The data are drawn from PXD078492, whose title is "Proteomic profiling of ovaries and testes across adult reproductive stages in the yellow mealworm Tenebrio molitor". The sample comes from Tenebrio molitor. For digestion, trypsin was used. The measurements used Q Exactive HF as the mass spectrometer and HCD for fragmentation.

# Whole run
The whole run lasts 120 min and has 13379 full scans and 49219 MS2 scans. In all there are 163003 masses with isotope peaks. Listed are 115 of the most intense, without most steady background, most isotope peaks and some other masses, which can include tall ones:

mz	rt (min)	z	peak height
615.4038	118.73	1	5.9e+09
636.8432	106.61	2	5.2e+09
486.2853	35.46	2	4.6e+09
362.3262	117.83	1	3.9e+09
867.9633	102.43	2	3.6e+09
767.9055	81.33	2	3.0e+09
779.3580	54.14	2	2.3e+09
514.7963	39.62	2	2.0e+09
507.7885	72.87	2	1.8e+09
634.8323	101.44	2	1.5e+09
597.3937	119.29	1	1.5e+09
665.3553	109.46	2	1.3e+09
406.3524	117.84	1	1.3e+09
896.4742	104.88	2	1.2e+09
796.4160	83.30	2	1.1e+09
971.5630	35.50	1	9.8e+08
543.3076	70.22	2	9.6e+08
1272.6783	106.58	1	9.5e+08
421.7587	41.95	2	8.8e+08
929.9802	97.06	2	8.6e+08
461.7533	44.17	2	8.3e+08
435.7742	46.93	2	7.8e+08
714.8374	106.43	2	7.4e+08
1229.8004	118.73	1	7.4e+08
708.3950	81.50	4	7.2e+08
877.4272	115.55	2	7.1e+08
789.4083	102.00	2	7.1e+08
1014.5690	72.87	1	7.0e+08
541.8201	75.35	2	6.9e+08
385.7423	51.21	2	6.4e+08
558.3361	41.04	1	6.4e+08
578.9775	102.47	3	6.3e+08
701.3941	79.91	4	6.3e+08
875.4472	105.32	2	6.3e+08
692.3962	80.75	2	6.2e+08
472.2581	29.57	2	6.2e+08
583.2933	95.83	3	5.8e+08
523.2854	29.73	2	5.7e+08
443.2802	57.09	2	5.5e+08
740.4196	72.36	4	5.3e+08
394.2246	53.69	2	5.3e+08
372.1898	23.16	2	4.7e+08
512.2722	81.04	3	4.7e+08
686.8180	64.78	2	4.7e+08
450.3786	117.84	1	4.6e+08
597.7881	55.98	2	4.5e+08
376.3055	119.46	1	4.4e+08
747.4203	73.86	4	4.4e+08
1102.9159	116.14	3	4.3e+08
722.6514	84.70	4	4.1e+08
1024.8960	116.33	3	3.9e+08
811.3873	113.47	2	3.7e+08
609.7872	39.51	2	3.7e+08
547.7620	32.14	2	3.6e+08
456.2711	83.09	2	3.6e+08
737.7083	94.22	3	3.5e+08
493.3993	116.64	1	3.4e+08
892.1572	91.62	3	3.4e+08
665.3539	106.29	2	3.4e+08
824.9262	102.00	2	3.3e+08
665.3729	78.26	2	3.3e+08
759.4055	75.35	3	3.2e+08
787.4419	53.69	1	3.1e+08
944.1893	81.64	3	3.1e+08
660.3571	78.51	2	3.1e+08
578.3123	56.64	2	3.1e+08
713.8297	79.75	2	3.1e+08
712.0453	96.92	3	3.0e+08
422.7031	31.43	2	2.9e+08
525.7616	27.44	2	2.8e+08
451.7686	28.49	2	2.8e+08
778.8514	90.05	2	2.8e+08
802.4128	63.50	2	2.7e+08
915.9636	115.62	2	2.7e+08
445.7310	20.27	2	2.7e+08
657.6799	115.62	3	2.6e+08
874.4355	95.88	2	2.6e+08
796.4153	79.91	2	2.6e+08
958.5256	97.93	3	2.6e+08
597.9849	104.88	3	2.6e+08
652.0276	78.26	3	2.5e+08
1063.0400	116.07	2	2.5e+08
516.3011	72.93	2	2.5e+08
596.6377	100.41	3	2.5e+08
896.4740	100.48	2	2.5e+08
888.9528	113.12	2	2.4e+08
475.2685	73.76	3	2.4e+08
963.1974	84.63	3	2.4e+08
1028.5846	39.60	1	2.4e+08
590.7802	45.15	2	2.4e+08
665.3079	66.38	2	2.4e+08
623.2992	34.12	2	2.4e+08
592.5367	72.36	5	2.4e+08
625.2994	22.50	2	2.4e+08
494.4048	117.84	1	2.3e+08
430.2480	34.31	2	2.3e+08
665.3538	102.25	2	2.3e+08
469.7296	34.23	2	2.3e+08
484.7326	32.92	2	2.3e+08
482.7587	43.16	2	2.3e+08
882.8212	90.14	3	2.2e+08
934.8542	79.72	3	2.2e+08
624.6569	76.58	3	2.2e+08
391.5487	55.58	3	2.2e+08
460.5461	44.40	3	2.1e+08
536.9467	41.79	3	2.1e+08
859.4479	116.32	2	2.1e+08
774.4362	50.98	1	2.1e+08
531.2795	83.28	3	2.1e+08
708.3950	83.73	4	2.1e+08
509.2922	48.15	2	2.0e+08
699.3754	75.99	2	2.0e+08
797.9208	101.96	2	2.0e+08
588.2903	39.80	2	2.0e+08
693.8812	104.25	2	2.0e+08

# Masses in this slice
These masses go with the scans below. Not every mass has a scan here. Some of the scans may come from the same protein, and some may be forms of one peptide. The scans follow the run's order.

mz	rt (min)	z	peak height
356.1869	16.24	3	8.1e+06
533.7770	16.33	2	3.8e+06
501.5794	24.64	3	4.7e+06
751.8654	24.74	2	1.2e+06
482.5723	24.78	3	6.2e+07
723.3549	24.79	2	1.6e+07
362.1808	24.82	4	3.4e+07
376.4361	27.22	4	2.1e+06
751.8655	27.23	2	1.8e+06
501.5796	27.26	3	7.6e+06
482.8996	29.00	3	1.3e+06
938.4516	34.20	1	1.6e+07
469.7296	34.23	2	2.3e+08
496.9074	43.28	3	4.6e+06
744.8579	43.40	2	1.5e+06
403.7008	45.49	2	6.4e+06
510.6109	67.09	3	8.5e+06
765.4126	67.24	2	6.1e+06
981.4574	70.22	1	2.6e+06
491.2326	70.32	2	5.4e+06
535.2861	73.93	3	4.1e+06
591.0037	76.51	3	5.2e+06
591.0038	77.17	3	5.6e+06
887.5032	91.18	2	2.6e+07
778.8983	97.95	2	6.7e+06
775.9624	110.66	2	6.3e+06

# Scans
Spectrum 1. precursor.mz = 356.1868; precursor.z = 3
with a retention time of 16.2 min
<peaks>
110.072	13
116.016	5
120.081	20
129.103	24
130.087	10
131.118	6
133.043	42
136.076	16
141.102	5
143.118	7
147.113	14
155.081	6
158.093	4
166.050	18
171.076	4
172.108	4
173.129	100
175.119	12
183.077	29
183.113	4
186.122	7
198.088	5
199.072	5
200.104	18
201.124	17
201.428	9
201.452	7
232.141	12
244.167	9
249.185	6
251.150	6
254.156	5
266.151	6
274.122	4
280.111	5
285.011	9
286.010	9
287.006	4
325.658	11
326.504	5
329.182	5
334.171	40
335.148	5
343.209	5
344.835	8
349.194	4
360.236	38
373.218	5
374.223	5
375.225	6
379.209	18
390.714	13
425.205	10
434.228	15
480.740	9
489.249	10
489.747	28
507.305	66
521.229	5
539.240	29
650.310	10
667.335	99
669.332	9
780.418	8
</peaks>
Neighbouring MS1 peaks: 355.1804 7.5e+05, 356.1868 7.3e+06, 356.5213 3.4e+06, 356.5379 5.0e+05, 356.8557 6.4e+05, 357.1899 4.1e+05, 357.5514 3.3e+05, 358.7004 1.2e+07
Peptide call: AQSLC[Carbamidomethyl]FGRK
Match probability: 99%
Other contenders: none found
From: 13 kDa hemolymph protein c (Q7YWD0)
Ions assigned: imm(F) (120.08); y_1-H2O (129.10); y_1-NH3 (130.09); imm(C(cam)) (133.04); y_1 (147.11); a_2 (172.11); SL-CO internal (173.13); b_2-NH3 (183.08); SL-H2O internal (183.11); b_2 (200.10); SL internal (201.12); y_4²⁺ (254.16); LC[Carbamidomethyl] internal (274.12); y_5-NH3²⁺ (325.66); QSL internal (329.18); y_5²⁺ (334.17); y_3-NH3 (343.21); y_3 (360.24); y_6²⁺ (390.71); y_7²⁺ (434.23); y_8-H2O²⁺ (489.25); y_8-NH3²⁺ (489.75); y_4 (507.31); C[Carbamidomethyl]FGR internal (521.23); y_5-NH3 (650.31); y_5 (667.34); y_6 (780.42)

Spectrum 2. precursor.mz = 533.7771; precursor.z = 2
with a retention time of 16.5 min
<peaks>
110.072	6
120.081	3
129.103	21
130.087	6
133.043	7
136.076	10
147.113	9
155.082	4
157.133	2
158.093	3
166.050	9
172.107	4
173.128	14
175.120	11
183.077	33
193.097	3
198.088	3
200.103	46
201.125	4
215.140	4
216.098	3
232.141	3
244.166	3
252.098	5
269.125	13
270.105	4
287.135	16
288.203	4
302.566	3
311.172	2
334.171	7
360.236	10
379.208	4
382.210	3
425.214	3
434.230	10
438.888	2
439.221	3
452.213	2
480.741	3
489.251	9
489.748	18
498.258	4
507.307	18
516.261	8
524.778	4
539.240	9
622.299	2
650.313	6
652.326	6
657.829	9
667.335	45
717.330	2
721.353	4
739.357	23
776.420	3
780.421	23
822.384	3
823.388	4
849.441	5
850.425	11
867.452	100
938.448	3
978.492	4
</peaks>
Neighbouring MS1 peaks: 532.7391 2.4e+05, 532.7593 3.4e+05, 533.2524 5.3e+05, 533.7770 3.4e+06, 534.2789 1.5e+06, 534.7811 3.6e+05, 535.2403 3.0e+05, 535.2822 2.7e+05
The same neutral mass as scan 1, in a different charge state and at about the same time. Recurring here: scan 1's b_2, y_1, y_3, y_4, y_5, y_5²⁺, y_6 and y_7²⁺.
Peptide call: AQSLC[Carbamidomethyl]FGRK
Match probability: 99%
Other contenders: none found
From: 13 kDa hemolymph protein c (Q7YWD0)
Ions assigned: imm(F) (120.08); y_1-H2O (129.10); y_1-NH3 (130.09); imm(C(cam)) (133.04); y_1 (147.11); a_2 (172.11); SL-CO internal (173.13); b_2-NH3 (183.08); QS-H2O internal (198.09); b_2 (200.10); SL internal (201.13); QS internal (216.10); b_3-H2O (269.13); b_3-NH3 (270.11); b_3 (287.14); y_5²⁺ (334.17); y_3 (360.24); b_4-H2O (382.21); y_7²⁺ (434.23); b_8-NH3²⁺ (452.21); y_8-H2O²⁺ (489.25); y_8-NH3²⁺ (489.75); y_8²⁺ (498.26); y_4 (507.31); y_5-NH3 (650.31); y_5 (667.34); y_6 (780.42); y_7-H2O (849.44); y_7-NH3 (850.43); y_7 (867.45); y_8-NH3 (978.49)

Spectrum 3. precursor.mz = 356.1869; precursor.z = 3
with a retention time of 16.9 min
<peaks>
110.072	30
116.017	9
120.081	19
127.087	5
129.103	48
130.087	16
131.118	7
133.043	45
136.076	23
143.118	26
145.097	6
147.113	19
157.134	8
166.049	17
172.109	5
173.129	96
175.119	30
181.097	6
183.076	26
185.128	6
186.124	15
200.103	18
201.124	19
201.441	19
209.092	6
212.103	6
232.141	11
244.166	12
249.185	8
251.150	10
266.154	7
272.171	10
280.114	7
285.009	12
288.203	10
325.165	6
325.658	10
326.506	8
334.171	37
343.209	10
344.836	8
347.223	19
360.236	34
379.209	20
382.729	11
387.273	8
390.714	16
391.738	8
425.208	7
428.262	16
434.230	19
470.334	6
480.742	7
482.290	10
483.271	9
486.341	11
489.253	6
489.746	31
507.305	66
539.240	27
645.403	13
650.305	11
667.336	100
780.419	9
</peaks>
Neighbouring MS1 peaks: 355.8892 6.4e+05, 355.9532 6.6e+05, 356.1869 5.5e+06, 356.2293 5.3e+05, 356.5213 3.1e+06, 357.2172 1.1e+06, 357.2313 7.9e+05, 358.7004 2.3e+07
Same precursor as scan 1. The peaks in common include that scan's y_1, y_3, y_4, y_5, y_5²⁺, y_6, y_6²⁺ and y_7²⁺.
Peptide call: AQSLC[Carbamidomethyl]FGRK
Match probability: 99%
Other contenders: none found
From: 13 kDa hemolymph protein c (Q7YWD0)
Ions assigned: imm(F) (120.08); y_1-H2O (129.10); y_1-NH3 (130.09); imm(C(cam)) (133.04); y_1 (147.11); a_2 (172.11); b_2-NH3 (183.08); b_2 (200.10); y_5-NH3²⁺ (325.66); y_5²⁺ (334.17); y_3-NH3 (343.21); y_3 (360.24); y_6²⁺ (390.71); y_7²⁺ (434.23); y_8-H2O²⁺ (489.25); y_8-NH3²⁺ (489.75); y_4 (507.31); y_5-NH3 (650.31); y_5 (667.34); y_6 (780.42)

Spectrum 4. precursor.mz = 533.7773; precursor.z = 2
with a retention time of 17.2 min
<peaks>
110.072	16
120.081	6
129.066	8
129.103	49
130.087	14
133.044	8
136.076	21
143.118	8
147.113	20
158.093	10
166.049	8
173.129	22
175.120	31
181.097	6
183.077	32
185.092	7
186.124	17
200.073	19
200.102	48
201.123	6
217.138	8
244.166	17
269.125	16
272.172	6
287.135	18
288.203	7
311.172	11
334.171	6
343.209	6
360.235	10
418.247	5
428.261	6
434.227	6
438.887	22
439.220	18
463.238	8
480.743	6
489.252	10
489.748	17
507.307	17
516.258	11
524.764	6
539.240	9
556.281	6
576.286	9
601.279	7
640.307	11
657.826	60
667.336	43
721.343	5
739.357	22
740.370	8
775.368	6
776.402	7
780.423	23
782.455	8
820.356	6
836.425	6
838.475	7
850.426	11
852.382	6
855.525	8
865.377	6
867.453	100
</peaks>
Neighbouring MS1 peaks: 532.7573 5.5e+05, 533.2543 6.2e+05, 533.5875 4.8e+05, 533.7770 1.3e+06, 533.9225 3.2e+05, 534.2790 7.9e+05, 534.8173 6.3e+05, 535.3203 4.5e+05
Same precursor as scan 2. Recurring here: that scan's y_1, y_3, y_4, y_5, y_5²⁺, y_6, y_7 and y_7²⁺.
Peptide call: AQSLC[Carbamidomethyl]FGRK
Match probability: 99%
Other contenders: none found
From: 13 kDa hemolymph protein c (Q7YWD0)
Ions assigned: imm(F) (120.08); y_1-H2O (129.10); y_1-NH3 (130.09); imm(C(cam)) (133.04); y_1 (147.11); SL-CO internal (173.13); b_2-NH3 (183.08); b_2 (200.10); SL internal (201.12); b_3-H2O (269.13); b_3 (287.14); y_5²⁺ (334.17); y_3-NH3 (343.21); y_3 (360.24); y_7²⁺ (434.23); y_8-H2O²⁺ (489.25); y_8-NH3²⁺ (489.75); y_4 (507.31); y_5 (667.34); y_6 (780.42); y_7-NH3 (850.43); y_7 (867.45)

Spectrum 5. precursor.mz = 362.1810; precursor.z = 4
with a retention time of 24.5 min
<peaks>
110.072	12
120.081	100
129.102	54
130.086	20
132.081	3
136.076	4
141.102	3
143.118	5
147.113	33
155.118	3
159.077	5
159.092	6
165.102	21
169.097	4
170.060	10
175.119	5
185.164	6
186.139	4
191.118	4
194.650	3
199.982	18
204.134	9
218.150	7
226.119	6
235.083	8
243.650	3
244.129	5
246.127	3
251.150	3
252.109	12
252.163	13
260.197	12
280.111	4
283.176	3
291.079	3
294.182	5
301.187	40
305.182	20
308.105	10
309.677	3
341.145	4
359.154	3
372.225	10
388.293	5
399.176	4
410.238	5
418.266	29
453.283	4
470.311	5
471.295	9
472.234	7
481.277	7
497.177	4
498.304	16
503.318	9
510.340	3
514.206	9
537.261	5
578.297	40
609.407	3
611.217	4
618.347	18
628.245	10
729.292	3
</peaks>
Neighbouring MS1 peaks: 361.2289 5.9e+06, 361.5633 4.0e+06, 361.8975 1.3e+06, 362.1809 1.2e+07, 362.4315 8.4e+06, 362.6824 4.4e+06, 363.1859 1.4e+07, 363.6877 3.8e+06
Peptide call: TNHFDNVDDKIK
Match probability: 99%
Other contenders: none found
From: 13 kDa hemolymph protein c (Q7YWD0)
Ions assigned: imm(H) (110.07); imm(F) (120.08); y_1-H2O (129.10); y_1-NH3 (130.09); y_1 (147.11); y_3-NH3²⁺ (186.14); y_3²⁺ (194.65); y_4-NH3²⁺ (243.65); y_4²⁺ (252.16); y_2 (260.20); y_5²⁺ (309.68); DDK internal (359.15); y_3 (388.29); NHF internal (399.18); y_4 (503.32); NHFD internal (514.21); y_5 (618.35); b_6 (729.29)

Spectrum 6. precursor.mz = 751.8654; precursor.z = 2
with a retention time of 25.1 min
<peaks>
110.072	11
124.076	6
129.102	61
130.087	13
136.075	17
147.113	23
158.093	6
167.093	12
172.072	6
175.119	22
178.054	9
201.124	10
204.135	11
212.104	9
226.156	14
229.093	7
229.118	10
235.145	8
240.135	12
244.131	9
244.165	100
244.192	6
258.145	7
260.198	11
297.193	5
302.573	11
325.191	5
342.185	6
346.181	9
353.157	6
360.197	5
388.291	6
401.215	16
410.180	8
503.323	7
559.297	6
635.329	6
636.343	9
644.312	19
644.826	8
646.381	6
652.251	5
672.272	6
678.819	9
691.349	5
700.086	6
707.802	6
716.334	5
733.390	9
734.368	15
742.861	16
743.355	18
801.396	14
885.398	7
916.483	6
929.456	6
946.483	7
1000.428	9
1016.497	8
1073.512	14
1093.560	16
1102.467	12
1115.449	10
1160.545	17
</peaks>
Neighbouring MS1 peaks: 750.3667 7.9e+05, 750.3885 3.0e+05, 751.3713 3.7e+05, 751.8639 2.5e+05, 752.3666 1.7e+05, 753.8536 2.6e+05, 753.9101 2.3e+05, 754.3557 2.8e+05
Peptide call: [Carbamidomethyl]-TNHFDNVDDKIK
Match probability: 40%
Other contenders: TNH[Carbamidomethyl]FDNVDDKIK (30%)
From: 13 kDa hemolymph protein c (Q7YWD0), if the peptide is right
Ions assigned (top candidate): imm(H) (110.07); y_1-H2O (129.10); y_1-NH3 (130.09); y_1 (147.11); y_2 (260.20); y_3 (388.29); b_3 (410.18); y_4 (503.32); b_5 (672.27); b_11²⁺ (678.82); prec-H2O²⁺ (742.86); prec-NH3²⁺ (743.36); b_7 (885.40); y_8-NH3 (929.46); y_8 (946.48); b_8 (1000.43); y_9 (1093.56); b_9 (1115.45)

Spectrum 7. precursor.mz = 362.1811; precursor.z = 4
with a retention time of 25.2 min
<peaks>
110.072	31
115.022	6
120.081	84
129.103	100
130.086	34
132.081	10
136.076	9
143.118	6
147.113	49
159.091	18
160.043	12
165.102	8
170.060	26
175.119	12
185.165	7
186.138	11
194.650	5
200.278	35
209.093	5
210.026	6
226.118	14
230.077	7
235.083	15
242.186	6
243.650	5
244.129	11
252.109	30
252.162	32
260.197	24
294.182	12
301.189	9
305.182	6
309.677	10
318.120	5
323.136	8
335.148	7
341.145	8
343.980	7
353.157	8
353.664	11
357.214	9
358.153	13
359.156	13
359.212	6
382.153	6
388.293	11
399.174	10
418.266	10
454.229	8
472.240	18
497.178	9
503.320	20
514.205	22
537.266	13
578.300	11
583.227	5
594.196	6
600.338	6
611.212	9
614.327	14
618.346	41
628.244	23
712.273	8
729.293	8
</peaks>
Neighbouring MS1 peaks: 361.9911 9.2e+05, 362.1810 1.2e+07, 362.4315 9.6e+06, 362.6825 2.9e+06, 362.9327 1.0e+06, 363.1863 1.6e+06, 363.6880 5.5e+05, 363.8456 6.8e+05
Same precursor as scan 5. Shared peaks include scan 5's y_1, y_2, y_3, y_3²⁺, y_4, y_4²⁺, y_5 and y_5²⁺.
Peptide call: TNHFDNVDDKIK
Match probability: 99%
Other contenders: none found
From: 13 kDa hemolymph protein c (Q7YWD0)
Ions assigned: imm(H) (110.07); imm(F) (120.08); y_1-H2O (129.10); y_1-NH3 (130.09); y_1 (147.11); y_3-NH3²⁺ (186.14); y_3²⁺ (194.65); y_2-H2O (242.19); y_4-NH3²⁺ (243.65); y_4²⁺ (252.16); y_2 (260.20); y_5²⁺ (309.68); b_3-H2O (335.15); b_3 (353.16); DKI internal (357.21); DDK internal (359.16); y_6²⁺ (359.21); y_3 (388.29); DDKI internal (472.24); y_4 (503.32); NHFD internal (514.21); y_5-H2O (600.34); y_5 (618.35); b_6-NH3 (712.27); b_6 (729.29)

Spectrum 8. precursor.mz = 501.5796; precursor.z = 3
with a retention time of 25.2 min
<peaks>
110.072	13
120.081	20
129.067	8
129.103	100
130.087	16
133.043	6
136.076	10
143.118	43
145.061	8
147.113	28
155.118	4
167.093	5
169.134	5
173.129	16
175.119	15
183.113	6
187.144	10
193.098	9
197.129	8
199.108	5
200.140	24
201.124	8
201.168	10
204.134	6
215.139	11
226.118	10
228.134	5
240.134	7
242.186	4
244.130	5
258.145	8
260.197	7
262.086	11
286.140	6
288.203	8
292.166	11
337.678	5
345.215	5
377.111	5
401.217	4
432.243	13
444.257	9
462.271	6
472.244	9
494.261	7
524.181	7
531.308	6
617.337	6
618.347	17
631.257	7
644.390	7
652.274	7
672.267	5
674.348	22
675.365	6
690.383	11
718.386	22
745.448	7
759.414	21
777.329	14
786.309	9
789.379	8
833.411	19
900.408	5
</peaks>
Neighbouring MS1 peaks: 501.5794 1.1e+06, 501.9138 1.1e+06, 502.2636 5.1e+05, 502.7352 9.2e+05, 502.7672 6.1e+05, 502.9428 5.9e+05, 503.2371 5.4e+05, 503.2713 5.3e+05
Peptide call: [Carbamidomethyl]-TNHFDNVDDKIK
Match probability: 15%
Other contenders: TNH[Carbamidomethyl]FDNVDDKIK (15%); TNHFD[Carbamidomethyl]NVDDKIK (5%)
From: 13 kDa hemolymph protein c (Q7YWD0), if the peptide is right
Ions assigned (top candidate): imm(H) (110.07); imm(F) (120.08); y_1-H2O (129.10); y_1-NH3 (130.09); y_1 (147.11); y_2-H2O (242.19); y_2 (260.20); y_5 (618.35)

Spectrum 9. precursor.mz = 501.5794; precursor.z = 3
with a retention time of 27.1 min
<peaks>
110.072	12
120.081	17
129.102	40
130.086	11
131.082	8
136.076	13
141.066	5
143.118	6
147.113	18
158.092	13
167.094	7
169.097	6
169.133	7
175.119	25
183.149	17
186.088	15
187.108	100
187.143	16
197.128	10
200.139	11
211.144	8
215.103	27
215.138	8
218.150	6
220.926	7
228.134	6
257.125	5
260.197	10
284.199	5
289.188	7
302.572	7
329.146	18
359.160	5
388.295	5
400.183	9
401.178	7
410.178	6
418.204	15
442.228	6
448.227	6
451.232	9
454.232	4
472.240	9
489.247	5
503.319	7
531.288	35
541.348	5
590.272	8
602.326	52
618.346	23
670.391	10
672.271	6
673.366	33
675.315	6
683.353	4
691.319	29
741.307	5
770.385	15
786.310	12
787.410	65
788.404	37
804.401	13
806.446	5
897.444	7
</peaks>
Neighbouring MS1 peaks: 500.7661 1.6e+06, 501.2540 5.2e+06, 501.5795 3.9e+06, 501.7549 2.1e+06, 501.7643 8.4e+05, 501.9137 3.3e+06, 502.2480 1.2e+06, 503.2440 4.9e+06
Peptide call: [Carbamidomethyl]-TNHFDNVDDKIK
Match probability: 25%
Other contenders: TNH[Carbamidomethyl]FDNVDDKIK (10%)
From: 13 kDa hemolymph protein c (Q7YWD0), if the peptide is right
Ions assigned (top candidate): imm(H) (110.07); imm(F) (120.08); y_1-H2O (129.10); y_1-NH3 (130.09); a_1 (131.08); y_1 (147.11); y_2 (260.20); y_3 (388.30); b_3 (410.18); y_4 (503.32); y_5 (618.35); b_5 (672.27); b_6 (786.31)

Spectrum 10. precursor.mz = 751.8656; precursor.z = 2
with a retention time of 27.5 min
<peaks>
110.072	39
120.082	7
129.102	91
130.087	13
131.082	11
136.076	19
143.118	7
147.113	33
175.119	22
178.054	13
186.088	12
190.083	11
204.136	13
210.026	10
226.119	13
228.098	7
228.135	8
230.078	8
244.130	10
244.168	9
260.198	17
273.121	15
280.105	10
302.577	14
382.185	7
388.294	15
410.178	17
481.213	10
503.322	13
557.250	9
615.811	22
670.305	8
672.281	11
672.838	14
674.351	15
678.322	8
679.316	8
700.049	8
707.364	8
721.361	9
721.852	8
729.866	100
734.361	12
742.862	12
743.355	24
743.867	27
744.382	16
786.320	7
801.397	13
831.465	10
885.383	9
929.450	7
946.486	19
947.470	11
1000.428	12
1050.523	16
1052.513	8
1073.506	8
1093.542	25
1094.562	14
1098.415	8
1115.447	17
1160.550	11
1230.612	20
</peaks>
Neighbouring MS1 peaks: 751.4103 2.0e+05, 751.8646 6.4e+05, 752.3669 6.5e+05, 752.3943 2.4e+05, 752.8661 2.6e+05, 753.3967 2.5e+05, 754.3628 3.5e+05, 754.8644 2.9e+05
Relative to scan 7, the neutral mass is about 57.02 Da heavier. The peaks in common include scan 7's y_1, y_2, y_3 and y_4. Moved by the same mass: scan 7's b_3 to 410.18, b_6 to 786.32.
Peptide call: [Carbamidomethyl]-TNHFDNVDDKIK
Match probability: 85%
Other contenders: none found
From: 13 kDa hemolymph protein c (Q7YWD0)
Ions assigned: imm(H) (110.07); imm(F) (120.08); y_1-H2O (129.10); y_1-NH3 (130.09); a_1 (131.08); y_1 (147.11); DN internal (230.08); DK internal (244.13); y_2 (260.20); b_2 (273.12); a_3 (382.19); y_3 (388.29); b_3 (410.18); y_4 (503.32); b_4 (557.25); y_10²⁺ (615.81); b_11-NH3²⁺ (670.31); b_5 (672.28); y_11²⁺ (672.84); prec-H2O²⁺ (742.86); prec-NH3²⁺ (743.36); b_6 (786.32); y_7 (831.47); b_7 (885.38); y_8-NH3 (929.45); y_8 (946.49); b_8 (1000.43); y_9 (1093.54); b_9-NH3 (1098.42); b_9 (1115.45); y_10 (1230.61)

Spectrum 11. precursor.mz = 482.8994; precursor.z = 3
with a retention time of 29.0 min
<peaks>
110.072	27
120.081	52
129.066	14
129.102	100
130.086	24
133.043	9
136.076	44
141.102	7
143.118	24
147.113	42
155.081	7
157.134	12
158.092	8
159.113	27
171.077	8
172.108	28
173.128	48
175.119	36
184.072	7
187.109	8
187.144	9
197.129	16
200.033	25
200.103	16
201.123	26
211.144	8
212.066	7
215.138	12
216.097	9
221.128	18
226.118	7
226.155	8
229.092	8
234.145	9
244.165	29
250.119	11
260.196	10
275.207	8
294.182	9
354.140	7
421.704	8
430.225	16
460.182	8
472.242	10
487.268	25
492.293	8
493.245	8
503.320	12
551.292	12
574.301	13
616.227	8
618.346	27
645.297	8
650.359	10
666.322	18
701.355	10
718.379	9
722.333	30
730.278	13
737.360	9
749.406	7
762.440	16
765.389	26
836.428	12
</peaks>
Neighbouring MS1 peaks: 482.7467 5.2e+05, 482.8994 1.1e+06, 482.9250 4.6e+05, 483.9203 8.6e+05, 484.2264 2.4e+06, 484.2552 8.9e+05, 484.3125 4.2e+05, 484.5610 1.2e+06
Against scan 7, this peptide measures about 0.98 Da heavier. The peaks in common include that scan's y_1, y_2, y_4 and y_5. Moved by the same mass: scan 7's b_3 to 354.14, b_6 to 730.28.
Peptide call: TN[Deamidated]HFDNVDDKIK
Match probability: 85%
Other contenders: TNHFDN[Deamidated]VDDKIK (5%)
From: 13 kDa hemolymph protein c (Q7YWD0)
Ions assigned (top candidate): imm(H) (110.07); imm(F) (120.08); y_1-H2O (129.10); y_1-NH3 (130.09); y_1 (147.11); y_2 (260.20); b_3 (354.14); DDKI internal (472.24); y_4 (503.32); y_5 (618.35); b_6 (730.28)

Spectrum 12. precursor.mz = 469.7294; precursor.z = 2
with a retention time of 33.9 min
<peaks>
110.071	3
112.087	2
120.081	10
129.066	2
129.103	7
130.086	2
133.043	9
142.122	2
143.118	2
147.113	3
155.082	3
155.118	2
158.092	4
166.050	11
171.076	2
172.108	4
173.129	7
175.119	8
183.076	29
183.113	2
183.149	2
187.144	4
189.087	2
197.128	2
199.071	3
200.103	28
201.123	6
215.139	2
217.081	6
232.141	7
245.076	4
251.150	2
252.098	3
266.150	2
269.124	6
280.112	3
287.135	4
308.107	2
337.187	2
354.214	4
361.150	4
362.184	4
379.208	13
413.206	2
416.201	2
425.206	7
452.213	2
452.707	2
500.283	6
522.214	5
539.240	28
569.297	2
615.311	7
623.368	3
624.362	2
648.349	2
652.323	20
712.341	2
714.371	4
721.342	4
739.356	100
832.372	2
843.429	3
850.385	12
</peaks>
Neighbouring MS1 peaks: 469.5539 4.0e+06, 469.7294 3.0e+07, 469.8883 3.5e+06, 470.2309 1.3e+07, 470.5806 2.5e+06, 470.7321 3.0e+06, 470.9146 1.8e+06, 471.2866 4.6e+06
Against scan 1, the neutral mass is about 128.09 Da lighter. The peaks in common include that scan's b_2. Shifted by that mass: that scan's y_3 to 232.14 (y_2 here), y_4 to 379.21 (y_3 here), y_5 to 539.24 (y_4 here), y_6 to 652.32 (y_5 here).
Peptide call: AQSLC[Carbamidomethyl]FGR
Match probability: 99%
Other contenders: none found
From: 13 kDa hemolymph protein c (Q7YWD0)
Ions assigned: imm(R-NH3) (112.09); imm(F) (120.08); imm(C(cam)) (133.04); y_1-NH3 (158.09); a_2 (172.11); SL-CO internal (173.13); y_1 (175.12); b_2-NH3 (183.08); SL-H2O internal (183.11); b_2 (200.10); SL internal (201.12); y_2 (232.14); b_3-H2O (269.12); C[Carbamidomethyl]F-CO internal (280.11); b_3 (287.14); C[Carbamidomethyl]F internal (308.11); y_3-NH3 (362.18); y_3 (379.21); y_7-H2O²⁺ (425.21); y_4-NH3 (522.21); y_4 (539.24); y_5 (652.32); y_6-H2O (721.34); y_6 (739.36); y_7-NH3 (850.39)

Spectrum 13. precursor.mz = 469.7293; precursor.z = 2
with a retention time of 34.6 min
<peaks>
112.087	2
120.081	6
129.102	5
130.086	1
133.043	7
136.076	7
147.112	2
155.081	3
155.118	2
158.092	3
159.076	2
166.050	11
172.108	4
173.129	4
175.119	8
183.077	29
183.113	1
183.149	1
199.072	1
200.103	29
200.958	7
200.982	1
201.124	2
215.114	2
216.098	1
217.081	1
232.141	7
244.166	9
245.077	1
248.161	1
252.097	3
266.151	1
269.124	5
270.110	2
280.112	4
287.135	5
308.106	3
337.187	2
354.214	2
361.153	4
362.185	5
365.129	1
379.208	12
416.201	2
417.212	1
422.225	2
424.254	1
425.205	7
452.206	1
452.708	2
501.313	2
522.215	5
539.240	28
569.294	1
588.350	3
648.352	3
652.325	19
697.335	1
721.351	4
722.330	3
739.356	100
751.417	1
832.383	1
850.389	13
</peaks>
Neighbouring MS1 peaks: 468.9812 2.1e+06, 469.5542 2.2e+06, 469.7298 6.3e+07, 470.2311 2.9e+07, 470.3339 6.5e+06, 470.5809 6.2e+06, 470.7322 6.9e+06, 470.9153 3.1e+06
Same precursor as scan 12. Shared peaks include scan 12's b_2, b_3, y_1, y_2, y_3, y_4, y_5 and y_6.
Peptide call: AQSLC[Carbamidomethyl]FGR
Match probability: 99%
Other contenders: none found
From: 13 kDa hemolymph protein c (Q7YWD0)
Ions assigned: imm(R-NH3) (112.09); imm(F) (120.08); imm(C(cam)) (133.04); y_1-NH3 (158.09); a_2 (172.11); SL-CO internal (173.13); y_1 (175.12); b_2-NH3 (183.08); SL-H2O internal (183.11); b_2 (200.10); SL internal (201.12); y_2-NH3 (215.11); QS internal (216.10); y_2 (232.14); b_3-H2O (269.12); b_3-NH3 (270.11); C[Carbamidomethyl]F-CO internal (280.11); b_3 (287.14); C[Carbamidomethyl]F internal (308.11); SLC[Carbamidomethyl] internal (361.15); y_3-NH3 (362.19); C[Carbamidomethyl]FG internal (365.13); y_3 (379.21); y_7-H2O²⁺ (425.21); y_4-NH3 (522.22); y_4 (539.24); y_5 (652.33); y_6-H2O (721.35); y_6-NH3 (722.33); y_6 (739.36); y_7-NH3 (850.39)

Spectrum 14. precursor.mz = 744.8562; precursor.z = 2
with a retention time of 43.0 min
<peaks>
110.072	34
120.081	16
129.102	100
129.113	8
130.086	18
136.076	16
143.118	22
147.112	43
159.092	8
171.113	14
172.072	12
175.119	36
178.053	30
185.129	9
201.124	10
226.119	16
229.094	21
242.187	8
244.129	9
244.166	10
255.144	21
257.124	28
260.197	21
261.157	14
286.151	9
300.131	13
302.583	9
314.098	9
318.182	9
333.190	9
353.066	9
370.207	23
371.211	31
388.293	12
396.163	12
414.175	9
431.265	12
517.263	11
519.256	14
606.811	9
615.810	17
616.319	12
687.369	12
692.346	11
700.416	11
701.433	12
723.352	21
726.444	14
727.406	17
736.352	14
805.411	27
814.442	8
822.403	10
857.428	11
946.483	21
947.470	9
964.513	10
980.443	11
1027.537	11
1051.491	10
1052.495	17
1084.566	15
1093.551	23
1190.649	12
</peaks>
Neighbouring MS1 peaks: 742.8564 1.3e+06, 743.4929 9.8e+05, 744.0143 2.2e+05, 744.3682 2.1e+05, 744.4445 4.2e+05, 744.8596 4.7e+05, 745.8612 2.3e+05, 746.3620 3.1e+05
Relative to scan 10, the neutral mass is about 14.02 Da lighter. Recurring here: that scan's y_1, y_2, y_3, y_8, y_9 and y_10²⁺. Shifted by that mass: scan 10's b_3 to 396.16.
Peptide call: [Carbamyl]-TNHFDNVDDKIK
Match probability: 90%
Other contenders: none found
From: 13 kDa hemolymph protein c (Q7YWD0)
Ions assigned: imm(H) (110.07); imm(F) (120.08); y_1-H2O (129.10); y_1-NH3 (130.09); y_1 (147.11); y_2-H2O (242.19); y_2 (260.20); y_3 (388.29); b_3 (396.16); y_10²⁺ (615.81); y_8 (946.48); y_9 (1093.55)

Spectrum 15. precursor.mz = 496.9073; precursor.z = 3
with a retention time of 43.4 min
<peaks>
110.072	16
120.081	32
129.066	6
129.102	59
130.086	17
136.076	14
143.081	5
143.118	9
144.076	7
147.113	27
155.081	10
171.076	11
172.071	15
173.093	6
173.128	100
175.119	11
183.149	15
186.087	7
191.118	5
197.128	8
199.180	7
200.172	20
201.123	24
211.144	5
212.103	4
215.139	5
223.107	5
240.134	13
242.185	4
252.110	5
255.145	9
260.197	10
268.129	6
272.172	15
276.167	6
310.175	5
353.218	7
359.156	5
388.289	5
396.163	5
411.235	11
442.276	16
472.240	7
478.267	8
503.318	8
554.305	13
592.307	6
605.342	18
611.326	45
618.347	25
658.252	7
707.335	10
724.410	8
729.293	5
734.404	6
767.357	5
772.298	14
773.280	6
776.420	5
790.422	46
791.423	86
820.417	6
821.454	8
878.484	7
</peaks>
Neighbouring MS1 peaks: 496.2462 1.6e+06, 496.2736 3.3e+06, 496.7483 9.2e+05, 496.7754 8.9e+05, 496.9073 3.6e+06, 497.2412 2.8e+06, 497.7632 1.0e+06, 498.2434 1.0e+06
The same neutral mass as scan 14, at another charge and at about the same time. Recurring here: scan 14's b_3, y_1, y_2 and y_3.
Peptide call: [Carbamyl]-TNHFDNVDDKIK
Match probability: 80%
Other contenders: none found
From: 13 kDa hemolymph protein c (Q7YWD0), if the peptide is right
Ions assigned: imm(H) (110.07); imm(F) (120.08); y_1-H2O (129.10); y_1-NH3 (130.09); y_1 (147.11); y_2-H2O (242.19); y_2 (260.20); y_3 (388.29); b_3 (396.16); y_4 (503.32); y_5 (618.35); b_5 (658.25); b_6 (772.30)

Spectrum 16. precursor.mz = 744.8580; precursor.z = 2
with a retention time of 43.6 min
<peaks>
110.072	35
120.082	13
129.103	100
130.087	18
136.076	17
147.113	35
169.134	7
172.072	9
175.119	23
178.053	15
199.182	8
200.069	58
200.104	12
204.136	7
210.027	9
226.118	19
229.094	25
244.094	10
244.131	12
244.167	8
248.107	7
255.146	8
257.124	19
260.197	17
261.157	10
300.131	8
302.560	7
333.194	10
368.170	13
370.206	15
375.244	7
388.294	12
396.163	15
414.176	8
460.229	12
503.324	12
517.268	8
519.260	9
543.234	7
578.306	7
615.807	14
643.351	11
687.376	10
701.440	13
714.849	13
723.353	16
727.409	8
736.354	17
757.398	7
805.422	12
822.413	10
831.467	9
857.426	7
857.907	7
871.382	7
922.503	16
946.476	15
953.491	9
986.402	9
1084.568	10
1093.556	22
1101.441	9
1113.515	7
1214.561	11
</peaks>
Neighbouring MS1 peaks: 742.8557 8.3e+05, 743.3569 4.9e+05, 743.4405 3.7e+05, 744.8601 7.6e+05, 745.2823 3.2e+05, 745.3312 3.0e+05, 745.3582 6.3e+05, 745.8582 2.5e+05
The same precursor as scan 14. The peaks in common include scan 14's b_3, y_1, y_2, y_3, y_8, y_9 and y_10²⁺.
Peptide call: [Carbamyl]-TNHFDNVDDKIK
Match probability: 85%
Other contenders: none found
From: 13 kDa hemolymph protein c (Q7YWD0)
Ions assigned: imm(H) (110.07); imm(F) (120.08); y_1-H2O (129.10); y_1-NH3 (130.09); y_1 (147.11); y_2 (260.20); a_3 (368.17); y_3 (388.29); b_3 (396.16); y_4 (503.32); b_4 (543.23); y_10²⁺ (615.81); prec-NH3²⁺ (736.35); y_7 (831.47); b_7 (871.38); y_8 (946.48); b_8 (986.40); y_9 (1093.56); b_9 (1101.44)

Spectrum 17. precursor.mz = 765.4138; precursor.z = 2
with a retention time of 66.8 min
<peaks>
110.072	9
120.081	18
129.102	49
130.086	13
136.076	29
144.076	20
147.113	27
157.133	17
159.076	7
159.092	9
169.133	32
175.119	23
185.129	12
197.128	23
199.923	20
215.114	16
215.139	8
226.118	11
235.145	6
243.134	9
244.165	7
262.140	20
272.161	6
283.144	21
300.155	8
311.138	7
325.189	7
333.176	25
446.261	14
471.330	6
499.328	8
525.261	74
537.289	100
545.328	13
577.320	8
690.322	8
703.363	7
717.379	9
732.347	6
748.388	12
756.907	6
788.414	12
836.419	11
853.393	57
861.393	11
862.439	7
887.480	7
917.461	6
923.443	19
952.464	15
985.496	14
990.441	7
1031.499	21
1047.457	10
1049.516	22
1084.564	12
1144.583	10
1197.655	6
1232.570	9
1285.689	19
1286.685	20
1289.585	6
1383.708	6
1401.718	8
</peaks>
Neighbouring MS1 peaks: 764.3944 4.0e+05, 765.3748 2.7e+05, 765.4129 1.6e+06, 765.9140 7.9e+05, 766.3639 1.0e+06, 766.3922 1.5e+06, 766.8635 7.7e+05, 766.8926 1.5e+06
Peptide call: KSGLINEAGDVLADK
Match probability: 99%
Other contenders: none found
From: 13 kDa hemolymph protein c (Q7YWD0)
Ions assigned: y_1-H2O (129.10); y_1-NH3 (130.09); y_1 (147.11); y_2 (262.14); LAD internal (300.16); y_3 (333.18); y_4 (446.26); a_5 (471.33); b_5 (499.33); y_5 (545.33); y_7 (717.38); y_8 (788.41); y_9 (917.46); b_10 (985.50); y_10 (1031.50); b_11 (1084.56); y_11 (1144.58); b_12 (1197.66); b_14 (1383.71); y_14 (1401.72)

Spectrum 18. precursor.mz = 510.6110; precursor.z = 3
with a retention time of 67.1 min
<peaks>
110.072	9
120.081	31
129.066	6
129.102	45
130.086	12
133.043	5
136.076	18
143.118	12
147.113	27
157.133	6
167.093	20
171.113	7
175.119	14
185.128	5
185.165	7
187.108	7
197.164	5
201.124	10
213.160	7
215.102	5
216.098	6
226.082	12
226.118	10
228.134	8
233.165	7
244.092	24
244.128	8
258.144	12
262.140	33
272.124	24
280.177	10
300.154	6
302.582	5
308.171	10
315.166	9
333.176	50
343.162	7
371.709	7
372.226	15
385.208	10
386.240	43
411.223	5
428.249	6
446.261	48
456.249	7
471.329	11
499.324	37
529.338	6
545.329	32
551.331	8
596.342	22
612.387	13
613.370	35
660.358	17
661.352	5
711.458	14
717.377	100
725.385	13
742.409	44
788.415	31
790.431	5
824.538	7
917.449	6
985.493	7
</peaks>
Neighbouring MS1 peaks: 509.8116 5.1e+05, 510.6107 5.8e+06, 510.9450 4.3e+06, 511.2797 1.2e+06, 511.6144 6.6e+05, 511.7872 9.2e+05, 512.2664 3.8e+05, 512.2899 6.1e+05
The same neutral mass as scan 17, in a different charge state and at about the same time. The peaks in common include scan 17's y_1, y_2, y_3, y_4, y_5, y_7, y_8 and y_9.
Peptide call: KSGLINEAGDVLADK
Match probability: 99%
Other contenders: none found
From: 13 kDa hemolymph protein c (Q7YWD0)
Ions assigned: AG internal (129.07); y_1-H2O (129.10); y_1-NH3 (130.09); GL-CO internal (143.12); y_1 (147.11); LA-CO internal (157.13); y_3²⁺ (167.09); GL internal (171.11); LA internal (185.13); VL-CO internal (185.17); DV-CO internal (187.11); VL internal (213.16); DV internal (215.10); NE-CO internal (216.10); NE-H2O internal (226.08); IN internal (228.13); NE internal (244.09); y_2-H2O (244.13); SGL internal (258.14); y_2 (262.14); GDV internal (272.12); LAD internal (300.15); y_3-H2O (315.17); y_3 (333.18); AGDV internal (343.16); b_7²⁺ (371.71); GDVL internal (385.21); b_4 (386.24); y_4-H2O (428.25); y_4 (446.26); a_5 (471.33); b_5 (499.32); y_5 (545.33); b_6-NH3 (596.34); b_6 (613.37); y_6 (660.36); y_7 (717.38); b_7-NH3 (725.39); b_7 (742.41); y_8 (788.42); y_9 (917.45); b_10 (985.49)

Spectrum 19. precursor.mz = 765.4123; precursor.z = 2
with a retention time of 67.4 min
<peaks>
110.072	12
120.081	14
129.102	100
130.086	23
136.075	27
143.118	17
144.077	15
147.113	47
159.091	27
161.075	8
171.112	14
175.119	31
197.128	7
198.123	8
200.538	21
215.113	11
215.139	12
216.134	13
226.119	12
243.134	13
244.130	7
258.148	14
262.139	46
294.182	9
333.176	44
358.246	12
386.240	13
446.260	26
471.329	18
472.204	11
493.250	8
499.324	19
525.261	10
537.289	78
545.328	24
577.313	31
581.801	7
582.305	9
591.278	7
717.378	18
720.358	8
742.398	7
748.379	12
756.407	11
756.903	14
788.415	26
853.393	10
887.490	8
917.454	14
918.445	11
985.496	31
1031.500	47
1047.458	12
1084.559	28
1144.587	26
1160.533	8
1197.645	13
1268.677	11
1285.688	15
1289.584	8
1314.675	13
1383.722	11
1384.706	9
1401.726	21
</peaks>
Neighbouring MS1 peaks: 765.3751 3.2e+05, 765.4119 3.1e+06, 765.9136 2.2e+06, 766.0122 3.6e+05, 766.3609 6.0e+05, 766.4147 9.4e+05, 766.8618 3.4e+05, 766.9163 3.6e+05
Same neutral mass as scan 18, in a different charge state and at about the same time. The peaks in common include that scan's y_1, y_2, y_3, y_4, y_5, y_7, y_8 and y_9.
Peptide call: KSGLINEAGDVLADK
Match probability: 99%
Other contenders: none found
From: 13 kDa hemolymph protein c (Q7YWD0)
Ions assigned: y_1-H2O (129.10); y_1-NH3 (130.09); GL-CO internal (143.12); y_1 (147.11); GL internal (171.11); b_2-H2O (198.12); b_2 (216.13); y_2-H2O (244.13); y_2 (262.14); y_3 (333.18); a_4 (358.25); b_4 (386.24); y_4 (446.26); a_5 (471.33); b_10²⁺ (493.25); b_5 (499.32); y_5 (545.33); y_7 (717.38); prec-H2O²⁺ (756.41); prec-NH3²⁺ (756.90); y_8 (788.42); y_9 (917.45); b_10 (985.50); y_10 (1031.50); b_11 (1084.56); y_11 (1144.59); b_12 (1197.65); b_13 (1268.68); y_13 (1314.68); b_14 (1383.72); y_14-NH3 (1384.71); y_14 (1401.73)

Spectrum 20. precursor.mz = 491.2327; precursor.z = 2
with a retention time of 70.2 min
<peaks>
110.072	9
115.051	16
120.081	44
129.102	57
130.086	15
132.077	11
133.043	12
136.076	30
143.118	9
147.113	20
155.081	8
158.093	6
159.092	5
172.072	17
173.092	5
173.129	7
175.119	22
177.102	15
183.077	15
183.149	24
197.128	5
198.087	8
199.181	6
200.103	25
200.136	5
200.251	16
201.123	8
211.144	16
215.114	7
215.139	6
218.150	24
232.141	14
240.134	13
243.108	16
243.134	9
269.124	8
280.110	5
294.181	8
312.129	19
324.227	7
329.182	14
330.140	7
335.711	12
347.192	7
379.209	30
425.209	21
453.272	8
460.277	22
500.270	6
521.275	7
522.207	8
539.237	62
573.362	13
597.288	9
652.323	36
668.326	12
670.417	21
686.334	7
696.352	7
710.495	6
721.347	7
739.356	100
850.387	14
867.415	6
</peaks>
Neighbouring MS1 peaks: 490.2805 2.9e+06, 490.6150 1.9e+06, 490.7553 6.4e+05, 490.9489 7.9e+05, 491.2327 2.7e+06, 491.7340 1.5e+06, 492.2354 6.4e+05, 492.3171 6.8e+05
Against scan 12, this peptide measures about 43.01 Da heavier. Shared peaks include scan 12's y_1, y_2, y_3, y_4, y_5 and y_6. Shifted by that mass: that scan's b_2 to 243.11, b_3 to 330.14.
Peptide call: [Carbamyl]-AQSLC[Carbamidomethyl]FGR
Match probability: 90%
Other contenders: none found
From: 13 kDa hemolymph protein c (Q7YWD0)
Ions assigned: b_1 (115.05); imm(F) (120.08); imm(C(cam)) (133.04); y_1-NH3 (158.09); SL-CO internal (173.13); y_1 (175.12); SL internal (201.12); a_2 (215.11); y_2 (232.14); b_2 (243.11); b_3-H2O (312.13); QSL internal (329.18); b_3 (330.14); y_3 (379.21); y_4 (539.24); y_5 (652.32); y_6-H2O (721.35); y_6 (739.36); y_7-NH3 (850.39); y_7 (867.42)

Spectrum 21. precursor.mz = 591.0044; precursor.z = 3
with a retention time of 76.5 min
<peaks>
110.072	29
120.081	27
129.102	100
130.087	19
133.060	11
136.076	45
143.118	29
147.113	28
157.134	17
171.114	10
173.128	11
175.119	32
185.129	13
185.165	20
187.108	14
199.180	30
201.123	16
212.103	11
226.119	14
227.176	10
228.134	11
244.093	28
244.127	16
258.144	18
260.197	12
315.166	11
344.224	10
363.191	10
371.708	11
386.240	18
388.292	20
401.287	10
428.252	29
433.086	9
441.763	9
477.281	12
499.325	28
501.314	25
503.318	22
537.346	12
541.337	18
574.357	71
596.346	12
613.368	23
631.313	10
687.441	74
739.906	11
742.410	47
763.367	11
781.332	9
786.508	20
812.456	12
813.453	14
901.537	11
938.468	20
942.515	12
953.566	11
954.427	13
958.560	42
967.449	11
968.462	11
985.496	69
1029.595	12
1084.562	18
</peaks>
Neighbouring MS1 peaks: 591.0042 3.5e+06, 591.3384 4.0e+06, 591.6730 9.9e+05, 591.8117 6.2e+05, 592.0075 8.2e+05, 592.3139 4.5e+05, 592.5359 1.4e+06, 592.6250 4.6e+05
Compared with scan 17, the neutral mass is about 241.18 Da heavier. Shared peaks include that scan's b_5, b_10, b_11 and y_1. Shifted by that mass: that scan's y_2 to 503.32 (y_4 here), y_3 to 574.36 (y_5 here), y_4 to 687.44 (y_6 here), y_5 to 786.51 (y_7 here), y_7 to 958.56 (y_9 here).
Peptide call: KSGLINEAGDVLADKIK
Match probability: 99%
Other contenders: none found
From: 13 kDa hemolymph protein c (Q7YWD0)
Ions assigned: y_1-H2O (129.10); y_1-NH3 (130.09); GL-CO internal (143.12); y_1 (147.11); LA-CO internal (157.13); GL internal (171.11); LA internal (185.13); LI-CO internal (199.18); LI internal (227.18); IN internal (228.13); NE internal (244.09); SGL internal (258.14); y_2 (260.20); ADK internal (315.17); y_6²⁺ (344.22); b_7²⁺ (371.71); b_4 (386.24); y_3 (388.29); LADK internal (428.25); b_5 (499.33); y_4 (503.32); y_5 (574.36); b_6-NH3 (596.35); b_6 (613.37); y_6 (687.44); b_7 (742.41); y_7 (786.51); b_8 (813.45); y_8 (901.54); y_9 (958.56); b_10-NH3 (968.46); b_10 (985.50); y_10 (1029.60); b_11 (1084.56)

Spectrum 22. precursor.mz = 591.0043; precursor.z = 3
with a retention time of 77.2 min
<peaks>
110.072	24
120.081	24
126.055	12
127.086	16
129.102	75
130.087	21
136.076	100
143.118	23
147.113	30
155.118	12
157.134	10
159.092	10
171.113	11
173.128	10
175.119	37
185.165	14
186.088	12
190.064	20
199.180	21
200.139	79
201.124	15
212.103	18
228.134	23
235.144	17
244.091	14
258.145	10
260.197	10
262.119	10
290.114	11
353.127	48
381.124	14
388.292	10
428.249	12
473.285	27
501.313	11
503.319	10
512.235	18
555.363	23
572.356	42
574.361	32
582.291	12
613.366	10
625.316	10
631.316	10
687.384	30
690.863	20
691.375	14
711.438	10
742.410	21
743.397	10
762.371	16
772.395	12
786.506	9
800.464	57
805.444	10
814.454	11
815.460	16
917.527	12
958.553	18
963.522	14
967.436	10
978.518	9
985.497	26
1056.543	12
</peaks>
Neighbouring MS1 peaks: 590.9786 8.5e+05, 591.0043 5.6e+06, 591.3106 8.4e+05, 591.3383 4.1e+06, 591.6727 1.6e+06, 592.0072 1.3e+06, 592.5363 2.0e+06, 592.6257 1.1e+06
The same precursor as scan 21. The peaks in common include scan 21's b_10, y_1, y_2, y_3, y_4, y_5, y_7 and y_9.
Peptide call: KSGLINEAGDVLADKIK
Match probability: 90%
Other contenders: none found
From: 13 kDa hemolymph protein c (Q7YWD0)
Ions assigned: y_1-H2O (129.10); y_1-NH3 (130.09); y_1 (147.11); y_2 (260.20); y_3 (388.29); y_4 (503.32); y_5 (574.36); b_6 (613.37); b_7 (742.41); y_7 (786.51); y_9 (958.55); b_10 (985.50)

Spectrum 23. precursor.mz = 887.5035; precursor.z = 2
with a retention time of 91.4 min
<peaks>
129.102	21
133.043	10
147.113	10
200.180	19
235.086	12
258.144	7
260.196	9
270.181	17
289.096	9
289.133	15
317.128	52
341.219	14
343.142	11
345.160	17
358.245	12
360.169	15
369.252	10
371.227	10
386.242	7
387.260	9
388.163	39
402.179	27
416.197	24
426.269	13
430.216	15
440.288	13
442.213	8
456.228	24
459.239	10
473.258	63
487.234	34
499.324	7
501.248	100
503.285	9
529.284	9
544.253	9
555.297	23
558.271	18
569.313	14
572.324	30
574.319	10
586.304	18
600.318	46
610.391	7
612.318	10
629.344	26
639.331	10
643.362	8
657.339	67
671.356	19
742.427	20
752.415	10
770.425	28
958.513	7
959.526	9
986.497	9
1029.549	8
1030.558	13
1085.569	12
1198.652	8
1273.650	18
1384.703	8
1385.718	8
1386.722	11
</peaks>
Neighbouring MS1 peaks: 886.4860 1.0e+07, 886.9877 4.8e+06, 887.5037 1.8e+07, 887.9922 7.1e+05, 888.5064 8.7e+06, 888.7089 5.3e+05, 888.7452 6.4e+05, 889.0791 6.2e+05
Peptide call: KSGLIN[Deamidated]EAGDVLADKIK selected as M+2
Match probability: 40%
Other contenders: KSGLINEAGDVLADKIK selected as M+3 (5%)
From: 13 kDa hemolymph protein c (Q7YWD0), if the peptide is right
Ions assigned (top candidate): y_1-H2O (129.10); y_1 (147.11); y_2 (260.20); a_4 (358.25); b_4 (386.24); b_5 (499.32); y_15-NH3²⁺ (770.43); b_10 (986.50); b_11 (1085.57); b_12 (1198.65); y_12 (1273.65); b_14 (1384.70); y_13 (1386.72)

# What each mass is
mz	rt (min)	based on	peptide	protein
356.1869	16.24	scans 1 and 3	AQSLC[Carbamidomethyl]FGRK	13 kDa hemolymph protein c (Q7YWD0)
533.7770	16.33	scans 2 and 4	AQSLC[Carbamidomethyl]FGRK	13 kDa hemolymph protein c (Q7YWD0)
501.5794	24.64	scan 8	[Carbamidomethyl]-TNHFDNVDDKIK (only a guess)	13 kDa hemolymph protein c (Q7YWD0), if the peptide is right
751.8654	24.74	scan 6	[Carbamidomethyl]-TNHFDNVDDKIK (only a guess)	13 kDa hemolymph protein c (Q7YWD0), if the peptide is right
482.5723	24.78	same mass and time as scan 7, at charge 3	TNHFDNVDDKIK	13 kDa hemolymph protein c (Q7YWD0)
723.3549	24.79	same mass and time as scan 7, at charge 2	TNHFDNVDDKIK	13 kDa hemolymph protein c (Q7YWD0)
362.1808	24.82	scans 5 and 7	TNHFDNVDDKIK	13 kDa hemolymph protein c (Q7YWD0)
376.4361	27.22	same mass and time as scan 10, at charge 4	[Carbamidomethyl]-TNHFDNVDDKIK	13 kDa hemolymph protein c (Q7YWD0)
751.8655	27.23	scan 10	[Carbamidomethyl]-TNHFDNVDDKIK	13 kDa hemolymph protein c (Q7YWD0)
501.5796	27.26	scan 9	[Carbamidomethyl]-TNHFDNVDDKIK (only a guess)	13 kDa hemolymph protein c (Q7YWD0), if the peptide is right
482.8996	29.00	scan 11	TN[Deamidated]HFDNVDDKIK (site uncertain)	13 kDa hemolymph protein c (Q7YWD0)
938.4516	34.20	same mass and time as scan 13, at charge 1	AQSLC[Carbamidomethyl]FGR	13 kDa hemolymph protein c (Q7YWD0)
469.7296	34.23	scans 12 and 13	AQSLC[Carbamidomethyl]FGR	13 kDa hemolymph protein c (Q7YWD0)
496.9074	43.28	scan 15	[Carbamyl]-TNHFDNVDDKIK (uncertain)	13 kDa hemolymph protein c (Q7YWD0), if the peptide is right
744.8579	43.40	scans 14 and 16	[Carbamyl]-TNHFDNVDDKIK	13 kDa hemolymph protein c (Q7YWD0)
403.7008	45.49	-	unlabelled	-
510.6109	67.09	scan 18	KSGLINEAGDVLADK	13 kDa hemolymph protein c (Q7YWD0)
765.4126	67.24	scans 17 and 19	KSGLINEAGDVLADK	13 kDa hemolymph protein c (Q7YWD0)
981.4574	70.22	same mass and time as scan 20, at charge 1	[Carbamyl]-AQSLC[Carbamidomethyl]FGR	13 kDa hemolymph protein c (Q7YWD0)
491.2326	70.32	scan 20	[Carbamyl]-AQSLC[Carbamidomethyl]FGR	13 kDa hemolymph protein c (Q7YWD0)
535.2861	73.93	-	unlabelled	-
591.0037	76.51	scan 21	KSGLINEAGDVLADKIK	13 kDa hemolymph protein c (Q7YWD0)
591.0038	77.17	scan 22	KSGLINEAGDVLADKIK	13 kDa hemolymph protein c (Q7YWD0)
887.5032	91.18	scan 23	KSGLIN[Deamidated]EAGDVLADKIK selected as M+2 (only a guess)	13 kDa hemolymph protein c (Q7YWD0), if the peptide is right
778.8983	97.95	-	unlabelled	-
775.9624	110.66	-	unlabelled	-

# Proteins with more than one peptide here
- Scans 1, 2, 3, 4, 5, 7, 10, 11, 12, 13, 14, 16, 17, 18, 19, 20, 21 and 22: 5 peptides of 13 kDa hemolymph protein c (Q7YWD0). These scans cover residues 45-81 of its 129 residues. Scans 6, 8, 9, 15 and 23 may belong here too.